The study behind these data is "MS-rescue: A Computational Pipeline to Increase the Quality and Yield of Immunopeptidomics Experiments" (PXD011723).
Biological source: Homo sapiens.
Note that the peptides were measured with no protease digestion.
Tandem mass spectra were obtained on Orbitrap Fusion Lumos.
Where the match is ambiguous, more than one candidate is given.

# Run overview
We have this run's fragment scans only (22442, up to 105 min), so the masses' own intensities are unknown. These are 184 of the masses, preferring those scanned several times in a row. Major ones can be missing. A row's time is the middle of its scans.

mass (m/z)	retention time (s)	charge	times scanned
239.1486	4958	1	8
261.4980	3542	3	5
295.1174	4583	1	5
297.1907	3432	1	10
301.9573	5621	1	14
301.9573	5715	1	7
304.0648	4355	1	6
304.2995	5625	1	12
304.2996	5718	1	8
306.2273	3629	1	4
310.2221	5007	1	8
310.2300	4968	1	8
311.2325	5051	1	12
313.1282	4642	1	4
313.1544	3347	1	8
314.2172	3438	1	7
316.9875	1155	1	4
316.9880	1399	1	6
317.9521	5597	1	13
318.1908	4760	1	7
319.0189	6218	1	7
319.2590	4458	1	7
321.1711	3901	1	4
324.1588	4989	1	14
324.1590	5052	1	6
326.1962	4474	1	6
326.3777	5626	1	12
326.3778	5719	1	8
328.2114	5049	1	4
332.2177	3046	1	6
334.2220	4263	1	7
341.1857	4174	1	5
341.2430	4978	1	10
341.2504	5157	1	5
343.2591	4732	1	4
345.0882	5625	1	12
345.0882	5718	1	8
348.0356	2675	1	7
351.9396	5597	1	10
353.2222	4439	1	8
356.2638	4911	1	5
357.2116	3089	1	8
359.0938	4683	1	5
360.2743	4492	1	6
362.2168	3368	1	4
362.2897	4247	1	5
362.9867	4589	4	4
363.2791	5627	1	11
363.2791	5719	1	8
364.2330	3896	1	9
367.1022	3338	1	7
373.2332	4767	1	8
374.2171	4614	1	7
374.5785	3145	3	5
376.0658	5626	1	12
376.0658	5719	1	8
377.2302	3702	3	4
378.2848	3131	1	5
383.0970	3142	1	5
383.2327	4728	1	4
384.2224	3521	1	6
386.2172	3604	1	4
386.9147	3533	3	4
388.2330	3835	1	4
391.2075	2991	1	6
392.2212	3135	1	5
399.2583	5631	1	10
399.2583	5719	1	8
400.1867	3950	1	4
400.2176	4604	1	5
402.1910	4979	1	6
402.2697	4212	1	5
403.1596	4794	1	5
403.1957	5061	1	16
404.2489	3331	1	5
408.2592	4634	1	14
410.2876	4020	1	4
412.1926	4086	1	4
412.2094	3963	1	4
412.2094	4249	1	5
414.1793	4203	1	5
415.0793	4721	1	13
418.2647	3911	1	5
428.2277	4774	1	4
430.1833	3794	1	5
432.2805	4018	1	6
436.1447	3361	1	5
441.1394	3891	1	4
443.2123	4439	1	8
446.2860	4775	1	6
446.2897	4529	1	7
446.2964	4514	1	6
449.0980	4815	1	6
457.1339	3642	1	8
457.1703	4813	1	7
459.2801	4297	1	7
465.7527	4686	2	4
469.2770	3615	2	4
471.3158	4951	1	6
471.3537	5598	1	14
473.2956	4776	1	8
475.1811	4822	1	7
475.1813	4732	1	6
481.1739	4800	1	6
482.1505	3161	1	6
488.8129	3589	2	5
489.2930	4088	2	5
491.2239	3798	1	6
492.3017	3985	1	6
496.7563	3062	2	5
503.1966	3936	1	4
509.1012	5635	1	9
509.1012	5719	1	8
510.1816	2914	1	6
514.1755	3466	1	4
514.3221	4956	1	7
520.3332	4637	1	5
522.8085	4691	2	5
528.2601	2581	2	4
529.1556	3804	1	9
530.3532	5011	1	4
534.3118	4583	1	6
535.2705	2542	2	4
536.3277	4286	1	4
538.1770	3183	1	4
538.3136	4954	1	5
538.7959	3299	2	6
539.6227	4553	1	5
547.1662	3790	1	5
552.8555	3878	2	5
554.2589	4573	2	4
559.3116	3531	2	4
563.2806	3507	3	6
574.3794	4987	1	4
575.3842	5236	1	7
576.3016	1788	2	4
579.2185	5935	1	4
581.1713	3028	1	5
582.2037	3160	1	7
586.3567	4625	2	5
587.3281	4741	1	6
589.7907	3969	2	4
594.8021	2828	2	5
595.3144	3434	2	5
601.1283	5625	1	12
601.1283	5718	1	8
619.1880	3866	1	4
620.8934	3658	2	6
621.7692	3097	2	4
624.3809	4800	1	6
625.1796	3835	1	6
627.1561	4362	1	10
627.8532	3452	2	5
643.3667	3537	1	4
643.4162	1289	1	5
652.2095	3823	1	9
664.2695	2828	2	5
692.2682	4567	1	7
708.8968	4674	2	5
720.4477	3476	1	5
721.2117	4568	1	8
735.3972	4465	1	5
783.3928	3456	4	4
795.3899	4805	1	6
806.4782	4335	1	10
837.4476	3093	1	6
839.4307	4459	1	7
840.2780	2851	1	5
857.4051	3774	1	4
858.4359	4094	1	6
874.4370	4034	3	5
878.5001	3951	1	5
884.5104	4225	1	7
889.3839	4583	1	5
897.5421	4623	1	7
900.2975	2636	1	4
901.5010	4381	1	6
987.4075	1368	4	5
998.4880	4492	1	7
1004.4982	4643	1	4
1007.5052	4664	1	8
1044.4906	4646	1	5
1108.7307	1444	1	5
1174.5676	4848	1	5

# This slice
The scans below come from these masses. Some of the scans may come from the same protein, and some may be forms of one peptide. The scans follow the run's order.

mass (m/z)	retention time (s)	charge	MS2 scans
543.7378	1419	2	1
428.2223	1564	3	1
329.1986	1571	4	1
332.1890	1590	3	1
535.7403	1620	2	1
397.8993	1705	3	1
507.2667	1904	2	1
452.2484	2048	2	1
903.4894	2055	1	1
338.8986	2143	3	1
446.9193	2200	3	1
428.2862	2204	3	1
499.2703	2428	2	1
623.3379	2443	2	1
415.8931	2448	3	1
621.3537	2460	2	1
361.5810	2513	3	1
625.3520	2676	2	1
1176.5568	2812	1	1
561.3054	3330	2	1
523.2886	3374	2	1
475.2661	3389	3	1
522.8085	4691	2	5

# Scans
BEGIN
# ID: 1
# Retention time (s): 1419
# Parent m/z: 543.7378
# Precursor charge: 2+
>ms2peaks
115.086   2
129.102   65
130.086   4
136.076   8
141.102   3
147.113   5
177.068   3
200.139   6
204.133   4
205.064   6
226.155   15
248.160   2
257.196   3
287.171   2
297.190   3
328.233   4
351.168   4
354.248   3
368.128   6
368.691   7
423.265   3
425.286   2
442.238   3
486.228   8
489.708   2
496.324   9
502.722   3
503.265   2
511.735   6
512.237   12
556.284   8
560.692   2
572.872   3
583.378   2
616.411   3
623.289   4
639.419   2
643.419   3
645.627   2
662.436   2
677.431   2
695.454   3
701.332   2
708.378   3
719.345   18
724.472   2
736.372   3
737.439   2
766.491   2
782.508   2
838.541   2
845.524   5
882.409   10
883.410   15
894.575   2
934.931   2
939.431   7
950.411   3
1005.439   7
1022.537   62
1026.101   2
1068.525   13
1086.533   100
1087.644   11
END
Best match: M[Oxidation]GYYNGHTK, probability 99%
From: Tyrosine-protein kinase Lck (LCK, P06239)
Assigned peaks: y1 147.113; y2 248.160; y4 442.238; y5 556.284; y6 719.345; y7 882.409; y8 939.431; b2 205.064; b3 368.128; y1-18 129.102; y1-17 130.086; y6-18 701.332; y6-18(2+) 351.168; a2 177.068; p-64(2+) 511.735; Y immonium 136.076

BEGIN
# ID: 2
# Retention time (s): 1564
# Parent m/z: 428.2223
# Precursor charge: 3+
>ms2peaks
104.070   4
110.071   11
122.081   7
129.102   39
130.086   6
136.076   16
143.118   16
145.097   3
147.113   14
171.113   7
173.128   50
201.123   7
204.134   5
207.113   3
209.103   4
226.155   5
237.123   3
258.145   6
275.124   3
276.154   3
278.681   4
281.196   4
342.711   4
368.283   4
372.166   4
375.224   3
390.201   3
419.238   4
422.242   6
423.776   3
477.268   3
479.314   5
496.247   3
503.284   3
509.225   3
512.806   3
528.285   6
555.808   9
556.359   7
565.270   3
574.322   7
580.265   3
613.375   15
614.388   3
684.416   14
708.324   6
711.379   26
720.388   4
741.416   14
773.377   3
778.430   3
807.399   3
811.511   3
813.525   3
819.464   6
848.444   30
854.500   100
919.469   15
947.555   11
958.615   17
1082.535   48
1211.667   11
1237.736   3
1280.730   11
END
Best match: SLYAHHAQVEK, probability 99%
From: Protein SFI1 homolog (SFI1, A8K8P3)
Assigned peaks: y1 147.113; y2 276.154; y3 375.224; y4 503.284; y5 574.322; y6 711.379; y7 848.444; y8 919.469; y9 1082.535; b2 201.123; y1-18 129.102; y1-17 130.086; y2-18 258.145; a2 173.128; YAH internal 372.166; YAHH internal 509.225; H immonium 110.071; Y immonium 136.076

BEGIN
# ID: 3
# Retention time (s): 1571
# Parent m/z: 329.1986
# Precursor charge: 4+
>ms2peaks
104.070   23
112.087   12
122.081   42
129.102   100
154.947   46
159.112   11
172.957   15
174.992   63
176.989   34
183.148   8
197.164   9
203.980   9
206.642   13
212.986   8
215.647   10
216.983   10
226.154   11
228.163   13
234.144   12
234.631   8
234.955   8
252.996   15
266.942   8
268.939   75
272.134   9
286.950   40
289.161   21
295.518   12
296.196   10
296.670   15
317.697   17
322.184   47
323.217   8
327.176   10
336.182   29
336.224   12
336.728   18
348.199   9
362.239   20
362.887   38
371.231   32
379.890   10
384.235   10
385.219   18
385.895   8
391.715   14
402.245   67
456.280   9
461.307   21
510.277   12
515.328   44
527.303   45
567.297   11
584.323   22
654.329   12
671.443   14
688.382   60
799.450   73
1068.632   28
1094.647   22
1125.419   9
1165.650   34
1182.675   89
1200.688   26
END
Best match: RVRDGSKIRNL, probability 99%
From: Ribonuclease P protein subunit p25-like protein (RPP25L, Q8N5L8)
Assigned peaks: y3 402.245; y4 515.328; b3(2+) 206.642; b4 527.303; b5 584.323; b6(2+) 336.182; b7 799.450; b9 1068.632; b10 1182.675; y3-18 384.235; y3-17 385.219; b4-17 510.277; b5-17 567.297; b6-17 654.329; b6-18(2+) 327.176; b7-17(2+) 391.715; b10-17 1165.650; R-17 immonium 112.087

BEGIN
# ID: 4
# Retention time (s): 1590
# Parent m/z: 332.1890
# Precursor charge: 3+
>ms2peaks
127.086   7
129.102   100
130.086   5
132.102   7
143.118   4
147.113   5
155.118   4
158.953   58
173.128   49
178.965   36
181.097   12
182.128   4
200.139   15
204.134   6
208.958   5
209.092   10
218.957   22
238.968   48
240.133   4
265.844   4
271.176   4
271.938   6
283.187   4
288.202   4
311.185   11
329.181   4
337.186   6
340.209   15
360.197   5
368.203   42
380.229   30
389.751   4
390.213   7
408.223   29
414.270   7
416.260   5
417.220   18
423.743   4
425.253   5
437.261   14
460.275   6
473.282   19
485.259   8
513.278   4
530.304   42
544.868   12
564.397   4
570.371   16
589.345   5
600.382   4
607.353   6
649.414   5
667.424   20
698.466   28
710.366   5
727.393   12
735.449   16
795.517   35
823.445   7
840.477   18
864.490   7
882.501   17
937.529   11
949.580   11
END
Best match: GPRGPGGQRL, probability 99%
From: Protein naked cuticle homolog 2 (NKD2, Q969F2)
Assigned peaks: y1 132.102; y2 288.202; y3 416.260; y4 473.282; y5 530.304; y8 840.477; y9 937.529; b3 311.185; b4 368.203; y2-17 271.176; y5-17 513.278; y8-17 823.445; a2 127.086; a3 283.187; a4 340.209

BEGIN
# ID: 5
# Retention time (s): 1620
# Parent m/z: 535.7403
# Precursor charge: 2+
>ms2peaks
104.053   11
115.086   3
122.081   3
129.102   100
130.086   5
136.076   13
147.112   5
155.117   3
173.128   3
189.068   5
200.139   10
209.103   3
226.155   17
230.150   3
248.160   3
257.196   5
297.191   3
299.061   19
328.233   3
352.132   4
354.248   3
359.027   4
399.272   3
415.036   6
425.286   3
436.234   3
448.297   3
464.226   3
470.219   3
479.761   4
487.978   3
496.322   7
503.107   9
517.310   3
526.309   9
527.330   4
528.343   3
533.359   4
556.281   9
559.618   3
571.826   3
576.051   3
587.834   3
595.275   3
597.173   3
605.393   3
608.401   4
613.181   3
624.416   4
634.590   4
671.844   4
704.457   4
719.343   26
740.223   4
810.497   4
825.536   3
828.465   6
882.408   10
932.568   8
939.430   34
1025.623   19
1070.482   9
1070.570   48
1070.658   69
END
Against scan 1, the neutral mass is about 15.99 Da lighter. Recurring here: scan 1's y1, y2, y5, y6, y7 and y8. Shifted by that mass: scan 1's b2 to 189.068, b3 to 352.132.
Best match: MGYYNGHTK, probability 99%
From: Tyrosine-protein kinase Lck (LCK, P06239)
Assigned peaks: y1 147.112; y2 248.160; y5 556.281; y6 719.343; y7 882.408; y8 939.430; y8(2+) 470.219; b2 189.068; b3 352.132; y1-18 129.102; y1-17 130.086; y2-18 230.150; M immonium 104.053; Y immonium 136.076

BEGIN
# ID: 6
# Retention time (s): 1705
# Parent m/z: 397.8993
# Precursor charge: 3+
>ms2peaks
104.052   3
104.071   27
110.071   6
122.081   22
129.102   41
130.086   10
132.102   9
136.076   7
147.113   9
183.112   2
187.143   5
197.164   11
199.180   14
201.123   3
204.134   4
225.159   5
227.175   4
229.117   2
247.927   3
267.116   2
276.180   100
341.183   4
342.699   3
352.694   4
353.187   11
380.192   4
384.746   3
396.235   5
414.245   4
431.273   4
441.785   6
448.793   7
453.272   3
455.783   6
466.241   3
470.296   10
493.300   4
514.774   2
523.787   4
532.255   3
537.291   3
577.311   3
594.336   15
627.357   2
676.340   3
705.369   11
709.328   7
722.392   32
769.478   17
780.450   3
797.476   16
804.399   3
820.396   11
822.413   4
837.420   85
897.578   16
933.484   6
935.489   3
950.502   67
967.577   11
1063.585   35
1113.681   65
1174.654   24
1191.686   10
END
Best match: KILDQYRQK, probability 99%
From: Importin-8 (IPO8, O15397)
Assigned peaks: y1 147.113; y3 431.273; y4 594.336; y5 722.392; y6 837.420; y7 950.502; y8 1063.585; b4 470.296; y1-18 129.102; y1-17 130.086; y3-17 414.245; y4-17 577.311; y5-17 705.369; y5-17(2+) 353.187; y6-17 820.396; y7-17 933.484; y8-17(2+) 523.787; b2-17 225.159; b4-17 453.272; b8-17(2+) 514.774; p 1191.686; IL-28 internal 199.180; LD-28 internal 201.123; IL internal 227.175; LD internal 229.117; Y immonium 136.076

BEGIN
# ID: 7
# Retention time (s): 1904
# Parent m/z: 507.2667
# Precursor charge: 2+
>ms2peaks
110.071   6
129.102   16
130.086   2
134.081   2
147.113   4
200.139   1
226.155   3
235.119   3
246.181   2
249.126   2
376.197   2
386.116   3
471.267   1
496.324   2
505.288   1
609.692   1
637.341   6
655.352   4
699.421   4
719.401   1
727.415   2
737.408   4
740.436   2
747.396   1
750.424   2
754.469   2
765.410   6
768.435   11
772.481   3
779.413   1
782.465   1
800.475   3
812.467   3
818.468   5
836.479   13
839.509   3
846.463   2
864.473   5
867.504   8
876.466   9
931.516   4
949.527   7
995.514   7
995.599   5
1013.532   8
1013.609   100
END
Best match: HPAAKM[Oxidation]IVM, probability 90%
From: T-complex protein 1 subunit theta (CCT8, P50990)
Assigned peaks: y2 249.126; y5 637.341; y7 779.413; y8 876.466; b2 235.119; b5 505.288; b7 765.410; b8 864.473; y8-64 812.467; b7-18 747.396; b8-64 800.475; b8-18 846.463; a7 737.408; a8 836.479; p 1013.532; H immonium 110.071

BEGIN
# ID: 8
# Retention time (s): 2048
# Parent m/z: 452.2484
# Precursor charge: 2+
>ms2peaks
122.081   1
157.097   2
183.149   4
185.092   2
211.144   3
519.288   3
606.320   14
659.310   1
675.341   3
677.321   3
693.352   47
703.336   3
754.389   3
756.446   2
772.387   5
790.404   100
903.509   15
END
Best match: LPSSGRSSL, probability 50%; or IPSSKRTD, probability 45%
From: BAG family molecular chaperone regulator 3 (BAG3, O95817), if the peptide is right
Assigned peaks (first sequence): y5 519.288; y6 606.320; y7 693.352; y8 790.404; b2 211.144; b8 772.387; y7-18 675.341; b8-18 754.389; a2 183.149; PS-28 internal 157.097; PS internal 185.092

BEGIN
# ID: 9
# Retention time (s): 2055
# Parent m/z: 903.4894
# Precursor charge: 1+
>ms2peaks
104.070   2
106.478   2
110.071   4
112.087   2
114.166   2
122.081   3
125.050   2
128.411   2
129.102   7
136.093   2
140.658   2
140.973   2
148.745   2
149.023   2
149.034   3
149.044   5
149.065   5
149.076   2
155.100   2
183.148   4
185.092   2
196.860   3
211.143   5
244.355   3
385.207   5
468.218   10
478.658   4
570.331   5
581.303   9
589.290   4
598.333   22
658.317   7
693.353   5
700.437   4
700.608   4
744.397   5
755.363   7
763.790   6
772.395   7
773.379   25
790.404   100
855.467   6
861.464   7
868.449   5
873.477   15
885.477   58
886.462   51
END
Best match: LPSSGRSSL, probability 95%
From: BAG family molecular chaperone regulator 3 (BAG3, O95817)
Assigned peaks: y7 693.353; y8 790.404; b2 211.143; b4 385.207; b6 598.333; b8 772.395; y6-17 589.290; y8-17 773.379; b6-17 581.303; b8-17 755.363; a2 183.148; a8 744.397; p-18 885.477; p-17 886.462; PS internal 185.092; R-17 immonium 112.087

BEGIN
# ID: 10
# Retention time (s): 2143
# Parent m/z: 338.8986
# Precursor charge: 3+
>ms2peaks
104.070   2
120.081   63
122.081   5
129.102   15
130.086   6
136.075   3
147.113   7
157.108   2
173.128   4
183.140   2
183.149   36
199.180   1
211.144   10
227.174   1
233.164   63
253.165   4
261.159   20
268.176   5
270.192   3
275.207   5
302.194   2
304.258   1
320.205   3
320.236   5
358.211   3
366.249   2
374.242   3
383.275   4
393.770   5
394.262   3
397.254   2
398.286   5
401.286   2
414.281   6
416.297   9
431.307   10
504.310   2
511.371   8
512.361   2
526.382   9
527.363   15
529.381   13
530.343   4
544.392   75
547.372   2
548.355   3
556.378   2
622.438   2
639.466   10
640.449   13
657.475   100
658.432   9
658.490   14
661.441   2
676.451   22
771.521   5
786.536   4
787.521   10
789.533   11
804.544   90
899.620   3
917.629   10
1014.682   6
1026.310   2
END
Best match: PLFIIRKK, probability 99%
From: Pre-mRNA-splicing factor CWC25 homolog (CWC25, Q9NXE8)
Assigned peaks: y1 147.113; y2 275.207; y3 431.307; y4 544.392; y5 657.475; y6 804.544; y7 917.629; b2 211.144; b3 358.211; y1-18 129.102; y1-17 130.086; y3-17 414.281; y4-18 526.382; y4-17 527.363; y5-17 640.449; y6-17 787.521; y6-17(2+) 394.262; a2 183.149; p 1014.682; II-28 internal 199.180; II internal 227.174; LF-28 internal 233.164; LF internal 261.159; IR internal 270.192; LFI internal 374.242; IIR internal 383.275; IRK internal 398.286; IIRK internal 511.371; FIIR internal 530.343; F immonium 120.081

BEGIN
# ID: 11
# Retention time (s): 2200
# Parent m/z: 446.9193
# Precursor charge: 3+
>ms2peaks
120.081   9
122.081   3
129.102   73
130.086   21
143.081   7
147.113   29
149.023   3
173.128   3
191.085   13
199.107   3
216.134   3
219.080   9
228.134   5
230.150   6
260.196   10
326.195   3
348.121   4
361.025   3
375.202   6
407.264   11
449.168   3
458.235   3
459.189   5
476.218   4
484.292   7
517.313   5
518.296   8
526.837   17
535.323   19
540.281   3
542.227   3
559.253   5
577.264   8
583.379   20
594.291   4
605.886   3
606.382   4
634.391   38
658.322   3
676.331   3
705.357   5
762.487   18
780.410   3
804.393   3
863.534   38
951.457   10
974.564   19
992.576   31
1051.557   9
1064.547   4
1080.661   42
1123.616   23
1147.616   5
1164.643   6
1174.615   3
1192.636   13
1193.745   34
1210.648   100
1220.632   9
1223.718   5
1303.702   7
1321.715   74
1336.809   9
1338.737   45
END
Best match: KSMETKVQFLK, probability 99%
From: Chitinase-3-like protein 2 (CHI3L2, Q15782)
Assigned peaks: y1 147.113; y2 260.196; y3 407.264; y4 535.323; y5 634.391; y6 762.487; y7 863.534; y8 992.576; y9 1123.616; y10 1210.648; b2 216.134; b4 476.218; b5 577.264; b6 705.357; b9(2+) 540.281; b10 1192.636; y1-18 129.102; y1-17 130.086; y4-18 517.313; y4-17 518.296; y8-18 974.564; b2-17 199.107; b4-17 459.189; b5-18 559.253; b8-17(2+) 458.235; a10 1164.643; p 1338.737; SM-28 internal 191.085; SM internal 219.080; VQ internal 228.134; TK internal 230.150; SME internal 348.121; VQF internal 375.202; SMET internal 449.168; F immonium 120.081

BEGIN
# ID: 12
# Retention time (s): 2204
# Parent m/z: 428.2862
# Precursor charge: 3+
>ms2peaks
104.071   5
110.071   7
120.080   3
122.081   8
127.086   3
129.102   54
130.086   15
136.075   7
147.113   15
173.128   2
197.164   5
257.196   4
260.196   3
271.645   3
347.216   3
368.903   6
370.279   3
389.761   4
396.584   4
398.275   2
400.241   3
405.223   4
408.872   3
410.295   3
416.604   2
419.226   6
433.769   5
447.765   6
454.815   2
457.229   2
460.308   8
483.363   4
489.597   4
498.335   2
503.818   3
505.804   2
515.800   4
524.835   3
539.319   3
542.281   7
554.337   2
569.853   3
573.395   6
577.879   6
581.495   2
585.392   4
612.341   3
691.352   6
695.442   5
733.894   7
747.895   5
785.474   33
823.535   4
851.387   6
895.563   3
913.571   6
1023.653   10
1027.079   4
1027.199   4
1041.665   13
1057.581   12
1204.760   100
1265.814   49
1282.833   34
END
Best match: KIKKPDILSIK, probability 99%
From: Protein downstream neighbor of Son (DONSON, Q9NYP3)
Assigned peaks: y1 147.113; y2 260.196; y4 460.308; y5 573.395; y7 785.474; y8 913.571; y9 1041.665; y10(2+) 577.879; b3 370.279; b7 823.535; b9 1023.653; y1-18 129.102; y1-17 130.086; y8-18 895.563; b6-17(2+) 347.216; b9-17(2+) 503.818; p 1282.833

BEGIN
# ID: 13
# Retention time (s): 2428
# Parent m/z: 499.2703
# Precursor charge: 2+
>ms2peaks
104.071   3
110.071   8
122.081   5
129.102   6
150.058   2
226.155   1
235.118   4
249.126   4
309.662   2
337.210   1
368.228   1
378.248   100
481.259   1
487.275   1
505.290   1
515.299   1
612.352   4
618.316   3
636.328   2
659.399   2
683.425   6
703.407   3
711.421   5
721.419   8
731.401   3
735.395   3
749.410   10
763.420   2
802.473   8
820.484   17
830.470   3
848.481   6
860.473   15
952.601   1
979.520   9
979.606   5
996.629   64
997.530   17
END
Relative to scan 7, this peptide measures about 15.99 Da lighter. Recurring here: that scan's b2, b5 and y2. Shifted by that mass: that scan's b7 to 749.410, b8 to 848.481, y7 to 763.420, y8 to 860.473.
Best match: HPAAKMIVM, probability 99%
From: T-complex protein 1 subunit theta (CCT8, P50990)
Assigned peaks: y1 150.058; y2 249.126; y7 763.420; y8 860.473; b2 235.118; b5 505.290; b6 636.328; b7 749.410; b8 848.481; b5-18 487.275; b6-18 618.316; b6-18(2+) 309.662; b7-18 731.401; b8-18 830.470; a7 721.419; a8 820.484; p 997.530; H immonium 110.071

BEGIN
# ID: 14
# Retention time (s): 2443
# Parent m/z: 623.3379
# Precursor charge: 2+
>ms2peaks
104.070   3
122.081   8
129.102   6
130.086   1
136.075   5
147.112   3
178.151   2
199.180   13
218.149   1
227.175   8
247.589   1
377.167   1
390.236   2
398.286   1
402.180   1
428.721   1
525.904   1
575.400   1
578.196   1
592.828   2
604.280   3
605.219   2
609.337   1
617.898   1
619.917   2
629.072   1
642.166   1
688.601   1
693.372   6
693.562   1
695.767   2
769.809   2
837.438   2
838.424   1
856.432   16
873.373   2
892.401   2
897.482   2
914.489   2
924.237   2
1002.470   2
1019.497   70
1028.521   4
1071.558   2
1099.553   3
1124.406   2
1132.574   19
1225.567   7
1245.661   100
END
Best match: LLYYSRTMAK, probability 99%
From: Small integral membrane protein 26 (SMIM26, A0A096LP01)
Assigned peaks: y1 147.112; y2 218.149; y6 693.372; y7 856.432; y7(2+) 428.721; y8 1019.497; y9 1132.574; b2 227.175; b3 390.236; b7 897.482; b8 1028.521; b9 1099.553; y1-18 129.102; y1-17 130.086; y7-18 838.424; y8-17 1002.470; a2 199.180; a9 1071.558; p 1245.661; Y immonium 136.075

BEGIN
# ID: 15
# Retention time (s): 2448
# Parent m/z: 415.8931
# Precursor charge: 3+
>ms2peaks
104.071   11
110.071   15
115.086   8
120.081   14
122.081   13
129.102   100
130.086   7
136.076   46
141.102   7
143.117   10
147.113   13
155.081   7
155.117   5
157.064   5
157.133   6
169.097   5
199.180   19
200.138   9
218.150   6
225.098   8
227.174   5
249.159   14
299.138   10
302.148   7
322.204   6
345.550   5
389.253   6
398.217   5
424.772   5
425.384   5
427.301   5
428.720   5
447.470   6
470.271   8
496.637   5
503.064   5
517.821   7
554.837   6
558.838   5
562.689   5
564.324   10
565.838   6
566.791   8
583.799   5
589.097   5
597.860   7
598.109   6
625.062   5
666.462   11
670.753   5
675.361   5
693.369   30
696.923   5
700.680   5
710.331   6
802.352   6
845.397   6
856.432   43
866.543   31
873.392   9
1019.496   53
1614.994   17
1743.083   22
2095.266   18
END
Same neutral mass as scan 14, at another charge and at about the same time. Recurring here: that scan's b2, y1, y2, y6, y7, y7(2+) and y8.
Best match: LLYYSRTMAK, probability 99%
From: Small integral membrane protein 26 (SMIM26, A0A096LP01)
Assigned peaks: y1 147.113; y2 218.150; y6 693.369; y7 856.432; y7(2+) 428.720; y8 1019.496; y9(2+) 566.791; b2 227.174; y1-18 129.102; y1-17 130.086; y2-18 200.138; y6-18 675.361; a2 199.180; Y immonium 136.076

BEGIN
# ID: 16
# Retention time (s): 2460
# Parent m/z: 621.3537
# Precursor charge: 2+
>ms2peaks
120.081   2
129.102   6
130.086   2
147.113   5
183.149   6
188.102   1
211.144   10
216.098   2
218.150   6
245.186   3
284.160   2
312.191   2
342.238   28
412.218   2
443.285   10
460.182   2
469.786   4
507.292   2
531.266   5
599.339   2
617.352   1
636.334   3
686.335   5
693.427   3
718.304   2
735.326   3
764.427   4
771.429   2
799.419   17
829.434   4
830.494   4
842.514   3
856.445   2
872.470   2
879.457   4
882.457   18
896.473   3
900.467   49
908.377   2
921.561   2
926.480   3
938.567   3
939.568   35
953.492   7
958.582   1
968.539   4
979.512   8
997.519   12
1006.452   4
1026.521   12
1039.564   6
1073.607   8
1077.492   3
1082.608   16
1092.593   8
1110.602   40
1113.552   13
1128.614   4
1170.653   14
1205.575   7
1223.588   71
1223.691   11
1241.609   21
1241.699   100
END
Best match: APDKHHITPLL, probability 99%
From: Myotrophin (MTPN, P58546)
Assigned peaks: y2 245.186; y3 342.238; y4 443.285; y6 693.427; y7 830.494; y8 958.582; y9 1073.607; y10 1170.653; b4 412.218; b6 686.335; b7 799.419; b8 900.467; b9 997.519; b10 1110.602; b5-18 531.266; b8-18 882.457; b9-18 979.512; b10-18 1092.593; a7 771.429; a8 872.470; a10 1082.608; p 1241.699; ITP internal 312.191

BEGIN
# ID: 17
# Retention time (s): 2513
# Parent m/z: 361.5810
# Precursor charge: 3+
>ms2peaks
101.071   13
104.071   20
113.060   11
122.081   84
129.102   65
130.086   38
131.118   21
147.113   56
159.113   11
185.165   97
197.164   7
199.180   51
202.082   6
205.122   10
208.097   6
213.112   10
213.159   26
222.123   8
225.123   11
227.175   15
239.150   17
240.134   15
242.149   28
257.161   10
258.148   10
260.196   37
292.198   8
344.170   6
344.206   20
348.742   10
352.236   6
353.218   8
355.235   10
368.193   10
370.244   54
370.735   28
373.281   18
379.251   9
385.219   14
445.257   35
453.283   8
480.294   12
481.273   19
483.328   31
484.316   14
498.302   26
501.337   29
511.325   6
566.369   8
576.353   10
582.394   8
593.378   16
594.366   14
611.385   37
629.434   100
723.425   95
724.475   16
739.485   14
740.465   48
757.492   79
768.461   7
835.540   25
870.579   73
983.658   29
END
Best match: VLLQKQILK, probability 99%
From: Importin-8 (IPO8, O15397)
Assigned peaks: y1 147.113; y2 260.196; y3 373.281; y4 501.337; y5 629.434; y6 757.492; y6(2+) 379.251; y7 870.579; y8 983.658; b2 213.159; b5 582.394; y1-18 129.102; y1-17 130.086; y4-18 483.328; y4-17 484.316; y6-17 740.465; y6-17(2+) 370.735; a2 185.165; LL-28 internal 199.180; LL internal 227.175; LQ internal 242.149; QK internal 257.161; LLQ internal 355.235; LQK internal 370.244; QKQ internal 385.219; LQKQ internal 498.302; Q immonium 101.071

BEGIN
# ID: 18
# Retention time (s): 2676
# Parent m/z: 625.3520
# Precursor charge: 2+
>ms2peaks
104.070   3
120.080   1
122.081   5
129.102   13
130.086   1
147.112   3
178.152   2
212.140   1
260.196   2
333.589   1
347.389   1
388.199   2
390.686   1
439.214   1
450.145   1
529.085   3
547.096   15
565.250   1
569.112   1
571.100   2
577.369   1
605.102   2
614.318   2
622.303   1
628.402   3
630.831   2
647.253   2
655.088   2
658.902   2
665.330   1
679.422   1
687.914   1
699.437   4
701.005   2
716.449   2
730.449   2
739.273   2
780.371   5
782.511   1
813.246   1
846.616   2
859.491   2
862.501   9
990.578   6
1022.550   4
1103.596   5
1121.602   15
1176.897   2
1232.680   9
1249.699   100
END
Best match: KMQYATGPLLK, probability 99%
From: Thioredoxin reductase-like selenoprotein T (SELENOT, P62341)
Assigned peaks: y1 147.112; y2 260.196; y6 628.402; y7 699.437; y8 862.501; y10 1121.602; b3 388.199; b5 622.303; b7 780.371; b7(2+) 390.686; b8(2+) 439.214; b10 1103.596; y1-18 129.102; y1-17 130.086; p 1249.699

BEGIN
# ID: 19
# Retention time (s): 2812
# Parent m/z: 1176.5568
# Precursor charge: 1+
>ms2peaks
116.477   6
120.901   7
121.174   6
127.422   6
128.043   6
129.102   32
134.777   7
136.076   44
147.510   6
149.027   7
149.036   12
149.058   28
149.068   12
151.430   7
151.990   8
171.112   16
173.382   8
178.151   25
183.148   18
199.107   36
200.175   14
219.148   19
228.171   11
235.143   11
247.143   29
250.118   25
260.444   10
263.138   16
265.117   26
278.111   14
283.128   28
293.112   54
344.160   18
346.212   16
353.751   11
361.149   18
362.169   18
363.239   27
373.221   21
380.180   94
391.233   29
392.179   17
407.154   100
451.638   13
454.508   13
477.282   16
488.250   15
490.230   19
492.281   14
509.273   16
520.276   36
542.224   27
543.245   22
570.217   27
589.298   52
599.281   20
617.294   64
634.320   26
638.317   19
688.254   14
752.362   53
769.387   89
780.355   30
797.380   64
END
Best match: KVYENYPTY, probability 99%
From: Protein DEK (DEK, P35659)
Assigned peaks: y2 283.128; y3 380.180; y4 543.245; b2 228.171; b3 391.233; b4 520.276; b5 634.320; b6 797.380; y2-18 265.117; y3-18 362.169; b5-17 617.294; b6-17 780.355; a2 200.175; a3 363.239; a4 492.281; a6 769.387; VYE internal 392.179; YEN internal 407.154; YENY internal 570.217; Y immonium 136.076

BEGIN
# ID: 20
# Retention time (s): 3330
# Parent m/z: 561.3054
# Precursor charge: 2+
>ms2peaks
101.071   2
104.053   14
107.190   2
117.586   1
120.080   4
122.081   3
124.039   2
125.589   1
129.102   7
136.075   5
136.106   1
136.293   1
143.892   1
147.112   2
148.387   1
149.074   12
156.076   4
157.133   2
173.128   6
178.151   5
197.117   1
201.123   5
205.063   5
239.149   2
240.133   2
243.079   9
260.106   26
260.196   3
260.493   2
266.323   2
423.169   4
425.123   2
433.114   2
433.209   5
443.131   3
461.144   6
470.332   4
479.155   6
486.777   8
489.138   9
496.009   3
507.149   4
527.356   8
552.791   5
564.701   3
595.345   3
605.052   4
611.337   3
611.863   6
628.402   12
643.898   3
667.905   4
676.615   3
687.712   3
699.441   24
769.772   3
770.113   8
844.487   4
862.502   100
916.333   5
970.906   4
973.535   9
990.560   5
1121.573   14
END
Compared with scan 18, this peptide measures about 128.09 Da lighter. Shared peaks include that scan's y1, y2, y6, y7 and y8. Shifted by that mass: that scan's b3 to 260.106 (b2 here).
Best match: MQYATGPLLK, probability 99%
From: Thioredoxin reductase-like selenoprotein T (SELENOT, P62341)
Assigned peaks: y1 147.112; y2 260.196; y4 470.332; y5 527.356; y6 628.402; y7 699.441; y8 862.502; y9 990.560; b2 260.106; b3 423.169; y1-18 129.102; y8-18 844.487; y9-17 973.535; y9-18(2+) 486.777; b2-17 243.079; p-17(2+) 552.791; Q immonium 101.071; M immonium 104.053; Y immonium 136.075

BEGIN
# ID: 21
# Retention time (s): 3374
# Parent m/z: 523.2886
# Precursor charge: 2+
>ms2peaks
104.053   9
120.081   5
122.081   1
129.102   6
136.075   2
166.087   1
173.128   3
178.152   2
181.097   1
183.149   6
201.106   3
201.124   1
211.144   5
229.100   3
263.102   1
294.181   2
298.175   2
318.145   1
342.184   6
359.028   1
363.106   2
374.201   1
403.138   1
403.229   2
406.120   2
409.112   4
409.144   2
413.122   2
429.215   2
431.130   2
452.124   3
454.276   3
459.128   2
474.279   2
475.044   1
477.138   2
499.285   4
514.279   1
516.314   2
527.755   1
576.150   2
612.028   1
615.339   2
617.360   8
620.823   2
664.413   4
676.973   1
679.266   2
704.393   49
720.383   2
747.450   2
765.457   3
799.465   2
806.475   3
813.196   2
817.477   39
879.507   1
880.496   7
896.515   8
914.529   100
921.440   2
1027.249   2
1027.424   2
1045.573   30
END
Best match: MPLSTIREV, probability 99%
From: Cyclin-dependent kinase 6 (CDK6, Q00534)
Assigned peaks: y3 403.229; y4 516.314; y5 617.360; y6 704.393; y7 817.477; y8 914.529; b2 229.100; b3 342.184; b4 429.215; y4-17 499.285; y8-18 896.515; a2 201.106; p-18(2+) 514.279; p 1045.573; LS-28 internal 173.128; PL-28 internal 183.149; LS internal 201.124; PL internal 211.144; PLS internal 298.175; M immonium 104.053

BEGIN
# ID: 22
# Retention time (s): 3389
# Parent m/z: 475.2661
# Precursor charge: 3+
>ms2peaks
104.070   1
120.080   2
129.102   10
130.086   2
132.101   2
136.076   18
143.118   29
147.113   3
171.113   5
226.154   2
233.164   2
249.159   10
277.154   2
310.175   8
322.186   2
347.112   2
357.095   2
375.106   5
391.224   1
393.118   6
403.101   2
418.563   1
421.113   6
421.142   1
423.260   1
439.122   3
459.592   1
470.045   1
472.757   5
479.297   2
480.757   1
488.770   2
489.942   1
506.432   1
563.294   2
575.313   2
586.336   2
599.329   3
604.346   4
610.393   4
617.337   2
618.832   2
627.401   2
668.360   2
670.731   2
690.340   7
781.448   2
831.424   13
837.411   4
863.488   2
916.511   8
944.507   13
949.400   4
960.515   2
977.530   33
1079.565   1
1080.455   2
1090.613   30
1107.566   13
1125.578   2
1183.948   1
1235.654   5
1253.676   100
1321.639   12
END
Best match: GLYINFRHLYK, probability 99%
From: Very-long-chain (3R)-3-hydroxyacyl-CoA dehydratase 3 (HACD3, Q9P035)
Assigned peaks: y1 147.113; y2 310.175; y3 423.260; y6 863.488; y7 977.530; y8 1090.613; y9 1253.676; y9(3+) 418.563; b2 171.113; y1-18 129.102; y1-17 130.086; y7-17(2+) 480.757; y9-17(2+) 618.832; a2 143.118; LY-28 internal 249.159; LY internal 277.154; F immonium 120.080; Y immonium 136.076

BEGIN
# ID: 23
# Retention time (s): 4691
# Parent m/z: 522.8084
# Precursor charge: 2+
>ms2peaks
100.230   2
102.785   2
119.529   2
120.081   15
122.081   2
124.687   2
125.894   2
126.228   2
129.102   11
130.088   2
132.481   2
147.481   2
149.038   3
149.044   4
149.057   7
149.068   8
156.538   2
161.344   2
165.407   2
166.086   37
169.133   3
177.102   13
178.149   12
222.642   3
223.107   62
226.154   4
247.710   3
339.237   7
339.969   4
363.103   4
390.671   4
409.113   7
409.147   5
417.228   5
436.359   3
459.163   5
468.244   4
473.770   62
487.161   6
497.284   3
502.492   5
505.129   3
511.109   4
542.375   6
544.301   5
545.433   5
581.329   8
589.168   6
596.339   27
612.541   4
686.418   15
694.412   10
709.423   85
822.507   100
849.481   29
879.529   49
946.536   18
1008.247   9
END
Best match: KPIEQLLGF, probability 99%
From: Anaphase-promoting complex subunit 16 (ANAPC16, Q96DE5)
Assigned peaks: y1 166.086; y2 223.107; b2 226.154; b3 339.237; b5 596.339; b6 709.423; b7 822.507; b8 879.529; PIEQ internal 468.244; PIEQL internal 581.329; PIEQLL internal 694.412; F immonium 120.081

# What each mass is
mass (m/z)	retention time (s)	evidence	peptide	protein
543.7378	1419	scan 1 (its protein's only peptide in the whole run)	M[Oxidation]GYYNGHTK	LCK (rests on one peptide)
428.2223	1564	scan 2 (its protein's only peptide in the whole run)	SLYAHHAQVEK	SFI1 (rests on one peptide)
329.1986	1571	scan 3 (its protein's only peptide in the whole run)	RVRDGSKIRNL	RPP25L (rests on one peptide)
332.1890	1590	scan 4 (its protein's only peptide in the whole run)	GPRGPGGQRL	NKD2 (rests on one peptide)
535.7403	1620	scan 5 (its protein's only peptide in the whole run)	MGYYNGHTK	LCK (rests on one peptide)
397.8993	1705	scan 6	KILDQYRQK	IPO8
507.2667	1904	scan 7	HPAAKM[Oxidation]IVM	CCT8
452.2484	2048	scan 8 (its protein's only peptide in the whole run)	LPSSGRSSL (only a guess)	BAG3, if the peptide is right (rests on one peptide)
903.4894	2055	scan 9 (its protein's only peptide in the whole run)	LPSSGRSSL	BAG3 (rests on one peptide)
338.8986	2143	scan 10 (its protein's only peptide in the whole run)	PLFIIRKK	CWC25 (rests on one peptide)
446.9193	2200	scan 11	KSMETKVQFLK	CHI3L2
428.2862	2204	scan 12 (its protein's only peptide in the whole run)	KIKKPDILSIK	DONSON (rests on one peptide)
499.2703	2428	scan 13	HPAAKMIVM	CCT8
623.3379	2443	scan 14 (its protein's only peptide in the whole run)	LLYYSRTMAK	SMIM26 (rests on one peptide)
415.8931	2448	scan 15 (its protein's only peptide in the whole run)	LLYYSRTMAK	SMIM26 (rests on one peptide)
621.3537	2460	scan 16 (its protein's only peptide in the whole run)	APDKHHITPLL	MTPN (rests on one peptide)
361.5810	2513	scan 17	VLLQKQILK	IPO8
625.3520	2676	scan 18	KMQYATGPLLK	SELENOT
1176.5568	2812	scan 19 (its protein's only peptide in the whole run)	KVYENYPTY	DEK (rests on one peptide)
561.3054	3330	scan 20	MQYATGPLLK	SELENOT
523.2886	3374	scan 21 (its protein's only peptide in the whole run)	MPLSTIREV	CDK6 (rests on one peptide)
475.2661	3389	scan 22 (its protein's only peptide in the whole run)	GLYINFRHLYK	HACD3 (rests on one peptide)
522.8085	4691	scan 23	KPIEQLLGF	ANAPC16

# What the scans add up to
- Scans 6 and 17: 2 peptides of Importin-8 (IPO8, O15397). These scans cover residues 198-206 and 307-315 of its 1037 residues.
- Scans 18 and 20: 2 peptides of Thioredoxin reductase-like selenoprotein T (SELENOT, P62341). These scans cover residues 32-42 of its 195 residues.